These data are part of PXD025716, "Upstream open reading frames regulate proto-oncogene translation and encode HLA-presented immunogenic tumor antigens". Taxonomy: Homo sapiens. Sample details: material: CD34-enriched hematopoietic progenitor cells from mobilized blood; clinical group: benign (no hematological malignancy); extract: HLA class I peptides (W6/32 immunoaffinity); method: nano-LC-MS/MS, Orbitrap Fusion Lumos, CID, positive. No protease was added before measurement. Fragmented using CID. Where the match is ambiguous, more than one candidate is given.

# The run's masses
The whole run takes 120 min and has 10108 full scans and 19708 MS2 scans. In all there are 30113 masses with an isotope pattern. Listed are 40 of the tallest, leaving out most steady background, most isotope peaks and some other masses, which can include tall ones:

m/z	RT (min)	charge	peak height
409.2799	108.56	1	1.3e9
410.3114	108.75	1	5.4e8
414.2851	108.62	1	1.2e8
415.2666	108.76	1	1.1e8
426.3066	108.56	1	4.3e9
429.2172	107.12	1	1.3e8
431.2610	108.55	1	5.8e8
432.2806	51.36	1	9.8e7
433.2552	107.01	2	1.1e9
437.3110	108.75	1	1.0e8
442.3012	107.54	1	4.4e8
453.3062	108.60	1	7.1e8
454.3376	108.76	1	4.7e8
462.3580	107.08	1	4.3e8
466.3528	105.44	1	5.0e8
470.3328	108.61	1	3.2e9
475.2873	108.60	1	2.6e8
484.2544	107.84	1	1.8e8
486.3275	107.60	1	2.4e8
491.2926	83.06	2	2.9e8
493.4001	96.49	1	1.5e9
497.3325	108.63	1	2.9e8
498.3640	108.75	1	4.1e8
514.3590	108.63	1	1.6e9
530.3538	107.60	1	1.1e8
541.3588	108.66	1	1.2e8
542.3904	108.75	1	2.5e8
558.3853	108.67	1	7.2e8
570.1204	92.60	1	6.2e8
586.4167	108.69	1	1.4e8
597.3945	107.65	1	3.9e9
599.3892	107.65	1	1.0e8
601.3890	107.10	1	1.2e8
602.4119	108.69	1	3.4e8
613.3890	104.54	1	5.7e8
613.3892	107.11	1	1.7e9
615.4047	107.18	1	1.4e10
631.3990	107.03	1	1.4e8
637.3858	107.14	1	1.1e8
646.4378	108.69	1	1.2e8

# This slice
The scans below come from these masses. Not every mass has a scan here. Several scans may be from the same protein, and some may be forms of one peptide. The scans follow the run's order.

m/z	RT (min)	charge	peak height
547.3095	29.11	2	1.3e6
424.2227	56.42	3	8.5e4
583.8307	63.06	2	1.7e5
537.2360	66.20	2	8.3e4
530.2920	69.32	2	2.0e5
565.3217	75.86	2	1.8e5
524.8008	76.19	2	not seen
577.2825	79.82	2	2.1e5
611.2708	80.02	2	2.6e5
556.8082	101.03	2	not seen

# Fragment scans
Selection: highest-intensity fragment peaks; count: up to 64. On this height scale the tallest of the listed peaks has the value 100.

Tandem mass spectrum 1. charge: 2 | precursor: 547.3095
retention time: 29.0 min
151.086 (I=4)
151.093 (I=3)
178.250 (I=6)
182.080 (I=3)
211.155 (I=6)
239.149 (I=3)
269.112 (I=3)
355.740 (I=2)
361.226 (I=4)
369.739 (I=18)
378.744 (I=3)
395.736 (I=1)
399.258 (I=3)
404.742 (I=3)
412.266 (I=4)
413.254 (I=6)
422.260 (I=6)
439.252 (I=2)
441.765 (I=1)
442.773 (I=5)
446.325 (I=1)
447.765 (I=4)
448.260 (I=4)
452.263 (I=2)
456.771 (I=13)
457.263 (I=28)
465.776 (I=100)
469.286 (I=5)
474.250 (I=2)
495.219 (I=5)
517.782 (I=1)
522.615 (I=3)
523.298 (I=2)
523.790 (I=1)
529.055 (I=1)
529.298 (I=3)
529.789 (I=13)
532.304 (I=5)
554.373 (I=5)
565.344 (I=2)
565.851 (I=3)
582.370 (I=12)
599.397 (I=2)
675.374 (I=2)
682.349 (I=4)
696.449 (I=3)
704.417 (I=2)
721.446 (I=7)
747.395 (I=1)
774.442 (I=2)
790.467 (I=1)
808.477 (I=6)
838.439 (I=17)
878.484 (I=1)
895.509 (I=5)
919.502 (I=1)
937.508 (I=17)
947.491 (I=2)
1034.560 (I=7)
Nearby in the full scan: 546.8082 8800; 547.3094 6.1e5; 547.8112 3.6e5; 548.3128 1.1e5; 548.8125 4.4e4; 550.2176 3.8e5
Fragment assignments: 369.739 is b7++, 838.439 is y8+, 937.508 is y9+, 456.771 is b9++, 582.370 is b6+, 721.446 is b7-NH3+, 808.477 is b8-NH3+, 413.254 is b8++, 495.219 is y4-NH3+, 895.509 is b9-NH3+, 469.286 is b5+, 554.373 is a6+, 448.260 is b9-NH3++, 412.266 is b4+, 682.349 is y6+, 361.226 is b7-NH3++, 447.765 is b9-H2O++, 182.080 is y1+, 404.742 is b8-NH3++, 239.149 is b2-NH3+, 269.112 is y2+, 565.344 is b6-NH3+, 452.263 is b5-NH3+, 919.502 is y9-H2O+
Possible sequences:
- RVGVGIRSSY	almost certain
Source protein: DNA replication licensing factor MCM5 (MCM5, P33992)

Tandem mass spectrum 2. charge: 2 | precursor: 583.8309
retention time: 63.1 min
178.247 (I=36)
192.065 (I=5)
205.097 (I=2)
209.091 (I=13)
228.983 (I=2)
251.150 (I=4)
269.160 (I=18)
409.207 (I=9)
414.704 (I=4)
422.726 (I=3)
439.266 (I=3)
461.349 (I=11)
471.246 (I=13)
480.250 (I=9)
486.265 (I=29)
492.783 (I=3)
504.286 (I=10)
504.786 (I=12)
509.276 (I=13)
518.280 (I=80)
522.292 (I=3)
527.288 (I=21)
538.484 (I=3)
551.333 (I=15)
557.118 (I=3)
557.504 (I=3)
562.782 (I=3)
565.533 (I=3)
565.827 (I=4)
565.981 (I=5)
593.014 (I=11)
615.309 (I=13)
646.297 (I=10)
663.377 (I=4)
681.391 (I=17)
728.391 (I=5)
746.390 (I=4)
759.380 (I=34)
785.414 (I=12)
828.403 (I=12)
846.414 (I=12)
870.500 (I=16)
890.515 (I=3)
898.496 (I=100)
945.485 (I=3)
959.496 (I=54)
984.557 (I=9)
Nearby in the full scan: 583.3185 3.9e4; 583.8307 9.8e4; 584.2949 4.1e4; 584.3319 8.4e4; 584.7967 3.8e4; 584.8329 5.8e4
Fragment assignments: 898.496 is b8+, 518.280 is b9++, 486.265 is b4+, 269.160 is y2+, 681.391 is y6+, 870.500 is a8+, 509.276 is b9-H2O++, 615.309 is b5+, 471.246 is int(LDEL), 785.414 is b7+, 728.391 is b6+, 663.377 is y6-H2O+, 251.150 is y2-H2O+, 439.266 is y4+
Possible sequences:
- RTLDELGIHL	almost certain
Source protein: 116 kDa U5 small nuclear ribonucleoprotein component (EFTUD2, Q15029)

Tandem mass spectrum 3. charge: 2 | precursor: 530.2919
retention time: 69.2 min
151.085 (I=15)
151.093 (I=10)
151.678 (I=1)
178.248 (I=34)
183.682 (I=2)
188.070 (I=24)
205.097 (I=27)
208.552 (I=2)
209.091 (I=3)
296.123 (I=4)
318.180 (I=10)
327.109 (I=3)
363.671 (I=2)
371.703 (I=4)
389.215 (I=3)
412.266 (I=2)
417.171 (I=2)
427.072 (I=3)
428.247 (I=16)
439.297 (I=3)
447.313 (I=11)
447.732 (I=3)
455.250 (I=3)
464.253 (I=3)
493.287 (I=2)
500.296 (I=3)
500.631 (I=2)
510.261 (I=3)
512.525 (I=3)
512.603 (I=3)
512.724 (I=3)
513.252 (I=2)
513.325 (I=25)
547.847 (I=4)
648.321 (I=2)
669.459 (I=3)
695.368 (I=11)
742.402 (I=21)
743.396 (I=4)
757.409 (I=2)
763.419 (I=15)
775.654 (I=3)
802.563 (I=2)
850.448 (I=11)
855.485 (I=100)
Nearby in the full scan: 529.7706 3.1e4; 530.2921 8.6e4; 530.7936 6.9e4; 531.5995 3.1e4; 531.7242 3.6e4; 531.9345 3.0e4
Fragment assignments: 855.485 is b8+, 205.097 is y1+, 742.402 is b7+, 428.247 is b8++, 318.180 is y2+, 371.703 is b7++, 389.215 is y3+, 648.321 is y5+, 412.266 is b4+
Possible sequences:
- RAAIMQALW	almost certain
Source protein: SWI/SNF-related matrix-associated actin-dependent regulator of chromatin subfamily D member 2 (SMARCD2, Q92925)

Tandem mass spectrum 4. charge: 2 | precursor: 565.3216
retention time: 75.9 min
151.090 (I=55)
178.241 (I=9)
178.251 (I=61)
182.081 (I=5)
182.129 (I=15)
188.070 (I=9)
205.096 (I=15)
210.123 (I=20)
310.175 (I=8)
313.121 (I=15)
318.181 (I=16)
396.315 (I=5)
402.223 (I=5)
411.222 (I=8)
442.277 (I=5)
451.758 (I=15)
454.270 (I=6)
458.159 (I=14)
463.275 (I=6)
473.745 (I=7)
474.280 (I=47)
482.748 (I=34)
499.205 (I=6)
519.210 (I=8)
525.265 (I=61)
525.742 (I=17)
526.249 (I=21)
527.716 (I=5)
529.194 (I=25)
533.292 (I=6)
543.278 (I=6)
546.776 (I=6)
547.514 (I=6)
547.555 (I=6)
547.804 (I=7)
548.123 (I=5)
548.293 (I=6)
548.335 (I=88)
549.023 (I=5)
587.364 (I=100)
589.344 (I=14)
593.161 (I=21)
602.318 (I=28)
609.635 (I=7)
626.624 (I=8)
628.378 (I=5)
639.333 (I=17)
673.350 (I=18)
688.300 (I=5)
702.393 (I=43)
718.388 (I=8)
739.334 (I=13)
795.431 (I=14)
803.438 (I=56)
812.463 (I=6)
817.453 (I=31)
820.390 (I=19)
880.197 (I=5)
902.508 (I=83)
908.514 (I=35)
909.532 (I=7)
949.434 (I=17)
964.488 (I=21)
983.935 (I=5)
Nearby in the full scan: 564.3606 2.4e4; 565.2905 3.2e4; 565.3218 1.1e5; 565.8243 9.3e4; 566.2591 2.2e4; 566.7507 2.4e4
Fragment assignments: 587.364 is y4+, 902.508 is y7+, 525.265 is b5-H2O+, 803.438 is y6+, 474.280 is y3+, 702.393 is y5+, 908.514 is b8-NH3+, 526.249 is b5-NH3+, 210.123 is b2-H2O+, 639.333 is b6-NH3+, 318.181 is y2+, 451.758 is y7++, 205.096 is y1+, 795.431 is b7-NH3+, 411.222 is b4-NH3+, 310.175 is b3-NH3+, 463.275 is b8++, 543.278 is b5+, 454.270 is b8-H2O++, 812.463 is b7+, 402.223 is y6++
Possible sequences:
- QVVTDLRLW	almost certain
Source protein: Argininosuccinate lyase (ASL, P04424)
Further peaks fit a co-eluting peptide: YIDPIAM(ox)EY [z=2] - 182.081 is y1+, 458.159 is y3+, 529.194 is y4+, 602.318 is b5+, 673.350 is b6+, 739.334 is y6+, 820.390 is b7+, 949.434 is b8+

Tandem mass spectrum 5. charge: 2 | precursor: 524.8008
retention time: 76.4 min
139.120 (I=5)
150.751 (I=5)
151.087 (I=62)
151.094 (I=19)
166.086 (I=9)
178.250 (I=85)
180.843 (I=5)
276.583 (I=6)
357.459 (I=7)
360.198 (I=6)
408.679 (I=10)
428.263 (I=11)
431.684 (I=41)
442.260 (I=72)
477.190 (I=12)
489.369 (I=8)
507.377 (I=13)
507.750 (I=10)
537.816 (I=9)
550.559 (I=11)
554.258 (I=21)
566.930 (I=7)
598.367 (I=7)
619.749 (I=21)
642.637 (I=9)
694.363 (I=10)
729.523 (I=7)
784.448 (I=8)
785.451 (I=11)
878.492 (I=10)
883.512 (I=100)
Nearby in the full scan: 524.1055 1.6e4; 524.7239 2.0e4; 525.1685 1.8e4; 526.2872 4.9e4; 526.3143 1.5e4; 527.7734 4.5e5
Fragment assignments: 883.512 is b8+, 442.260 is b5+, 428.263 is int(ALSR), 878.492 is y7+, 694.363 is y5+, 166.086 is y1+, 784.448 is b7+, 598.367 is b6+
Possible sequences:
- AVALSRWVF	almost certain
Source protein: Dolichyl-diphosphooligosaccharide--protein glycosyltransferase 48 kDa subunit (DDOST, P39656)

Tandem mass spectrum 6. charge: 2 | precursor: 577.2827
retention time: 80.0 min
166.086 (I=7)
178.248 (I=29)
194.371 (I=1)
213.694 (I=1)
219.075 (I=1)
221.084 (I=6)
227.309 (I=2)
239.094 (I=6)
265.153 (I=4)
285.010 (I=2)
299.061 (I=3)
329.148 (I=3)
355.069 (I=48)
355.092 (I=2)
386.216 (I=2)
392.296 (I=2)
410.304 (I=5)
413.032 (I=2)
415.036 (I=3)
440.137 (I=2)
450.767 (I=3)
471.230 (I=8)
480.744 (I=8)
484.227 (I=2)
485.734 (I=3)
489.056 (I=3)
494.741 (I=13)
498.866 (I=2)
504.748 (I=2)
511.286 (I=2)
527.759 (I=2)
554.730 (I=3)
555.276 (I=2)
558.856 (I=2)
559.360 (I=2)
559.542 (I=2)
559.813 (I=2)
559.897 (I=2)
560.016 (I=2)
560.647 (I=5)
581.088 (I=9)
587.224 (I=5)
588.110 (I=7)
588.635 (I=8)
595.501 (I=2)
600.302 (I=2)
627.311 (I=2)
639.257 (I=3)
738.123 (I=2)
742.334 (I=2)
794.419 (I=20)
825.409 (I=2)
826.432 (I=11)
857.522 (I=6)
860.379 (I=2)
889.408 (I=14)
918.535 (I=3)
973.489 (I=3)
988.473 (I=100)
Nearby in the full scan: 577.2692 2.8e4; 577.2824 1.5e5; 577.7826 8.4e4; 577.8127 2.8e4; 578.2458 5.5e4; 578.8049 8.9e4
Fragment assignments: 988.473 is b8+, 889.408 is b7+, 494.741 is b8++, 166.086 is y1+, 265.153 is y2+, 485.734 is b8-H2O++, 742.334 is b6+, 627.311 is b5+
Possible sequences:
- KSFTYDFVF	highly likely
Source protein: Chromosome-associated kinesin KIF4B (KIF4B, Q2VIQ3) (or a close relative)
Further peaks fit a co-eluting peptide: TLDPQTGLFY [z=2] - 329.148 is y2+, 555.276 is b5+, 600.302 is y5+, 825.409 is y7+, 826.432 is b8+, 973.489 is b9+

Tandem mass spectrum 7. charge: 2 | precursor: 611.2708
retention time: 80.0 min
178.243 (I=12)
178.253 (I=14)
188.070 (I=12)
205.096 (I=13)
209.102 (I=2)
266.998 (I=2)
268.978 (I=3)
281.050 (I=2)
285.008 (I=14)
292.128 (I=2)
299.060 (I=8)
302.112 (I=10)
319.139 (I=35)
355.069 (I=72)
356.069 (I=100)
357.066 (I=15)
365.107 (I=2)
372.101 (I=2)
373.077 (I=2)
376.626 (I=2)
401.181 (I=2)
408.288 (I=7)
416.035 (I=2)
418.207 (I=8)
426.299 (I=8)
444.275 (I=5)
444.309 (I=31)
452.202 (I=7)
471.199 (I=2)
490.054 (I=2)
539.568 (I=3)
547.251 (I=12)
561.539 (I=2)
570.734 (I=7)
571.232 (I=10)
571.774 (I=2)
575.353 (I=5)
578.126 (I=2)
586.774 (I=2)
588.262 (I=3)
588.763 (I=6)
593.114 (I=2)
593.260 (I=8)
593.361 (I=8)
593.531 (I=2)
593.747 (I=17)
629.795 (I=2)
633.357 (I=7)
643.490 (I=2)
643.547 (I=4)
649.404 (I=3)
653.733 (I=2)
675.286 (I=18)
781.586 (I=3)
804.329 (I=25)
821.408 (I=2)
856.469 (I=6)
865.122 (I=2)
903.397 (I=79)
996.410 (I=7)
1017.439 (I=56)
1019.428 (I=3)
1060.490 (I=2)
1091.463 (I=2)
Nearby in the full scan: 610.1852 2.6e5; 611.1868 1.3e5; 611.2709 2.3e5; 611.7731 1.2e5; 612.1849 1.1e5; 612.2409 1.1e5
Fragment assignments: 903.397 is b8+, 1017.439 is b9+, 319.139 is y2+, 804.329 is b7+, 675.286 is b6+, 205.096 is y1+, 547.251 is y4+, 302.112 is y2-NH3+, 418.207 is y3+, 996.410 is y8-NH3+, 452.202 is b8++, 471.199 is b4+, 401.181 is y3-NH3+, 209.102 is b2+
Possible sequences:
- HAFDGFEVNW	almost certain
Source protein: Cytoplasmic dynein 2 intermediate chain 2 (DYNC2I2, Q96EX3)

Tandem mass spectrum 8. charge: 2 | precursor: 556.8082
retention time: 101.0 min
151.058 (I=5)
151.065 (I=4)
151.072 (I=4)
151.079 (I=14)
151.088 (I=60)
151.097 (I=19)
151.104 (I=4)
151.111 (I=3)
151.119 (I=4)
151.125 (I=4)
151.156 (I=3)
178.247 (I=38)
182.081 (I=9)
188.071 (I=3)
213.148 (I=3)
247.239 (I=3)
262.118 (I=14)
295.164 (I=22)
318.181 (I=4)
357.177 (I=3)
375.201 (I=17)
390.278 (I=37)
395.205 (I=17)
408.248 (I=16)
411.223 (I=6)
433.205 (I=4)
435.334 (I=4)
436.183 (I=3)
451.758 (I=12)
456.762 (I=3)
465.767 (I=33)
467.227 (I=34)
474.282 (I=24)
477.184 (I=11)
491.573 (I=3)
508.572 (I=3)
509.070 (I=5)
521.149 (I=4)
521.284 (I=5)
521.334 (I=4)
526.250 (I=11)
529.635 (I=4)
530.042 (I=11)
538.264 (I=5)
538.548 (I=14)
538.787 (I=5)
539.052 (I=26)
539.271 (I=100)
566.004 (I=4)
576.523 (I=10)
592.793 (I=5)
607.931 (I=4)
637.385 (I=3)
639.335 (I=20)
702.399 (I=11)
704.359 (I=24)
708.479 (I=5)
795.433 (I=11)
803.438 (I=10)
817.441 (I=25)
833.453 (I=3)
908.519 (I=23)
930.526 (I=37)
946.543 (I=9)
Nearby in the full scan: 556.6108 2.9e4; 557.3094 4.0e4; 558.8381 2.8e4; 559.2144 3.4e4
Against scan 4, the neutral mass is about 17.03 Da lighter. The peaks in common include scan 4's y2+, y3+, y6+ and y7++. Moved by the same mass: that scan's b5+ to 526.250, b7+ to 795.433.
Fragment assignments: 474.282 is y3+, 908.519 is b8+, 639.335 is b6+, 451.758 is y7++, 795.433 is b7+, 526.250 is b5+, 803.438 is y6+, 411.223 is b4+, 318.181 is y2+
Possible sequences:
- (pyro)-QVVTDLRLW	almost certain
Source protein: Argininosuccinate lyase (ASL, P04424)

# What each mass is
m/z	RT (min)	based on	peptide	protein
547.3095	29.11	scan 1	RVGVGIRSSY	MCM5
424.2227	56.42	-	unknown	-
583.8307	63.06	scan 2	RTLDELGIHL	EFTUD2
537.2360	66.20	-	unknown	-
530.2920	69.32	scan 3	RAAIMQALW	SMARCD2
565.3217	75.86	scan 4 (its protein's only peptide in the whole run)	QVVTDLRLW	ASL (rests on one peptide)
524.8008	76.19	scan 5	AVALSRWVF	DDOST
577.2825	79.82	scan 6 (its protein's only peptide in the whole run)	KSFTYDFVF	KIF4B (or a close relative) (rests on one peptide)
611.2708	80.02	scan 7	HAFDGFEVNW	DYNC2I2
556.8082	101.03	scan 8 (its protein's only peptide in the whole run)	(pyro)-QVVTDLRLW	ASL (rests on one peptide)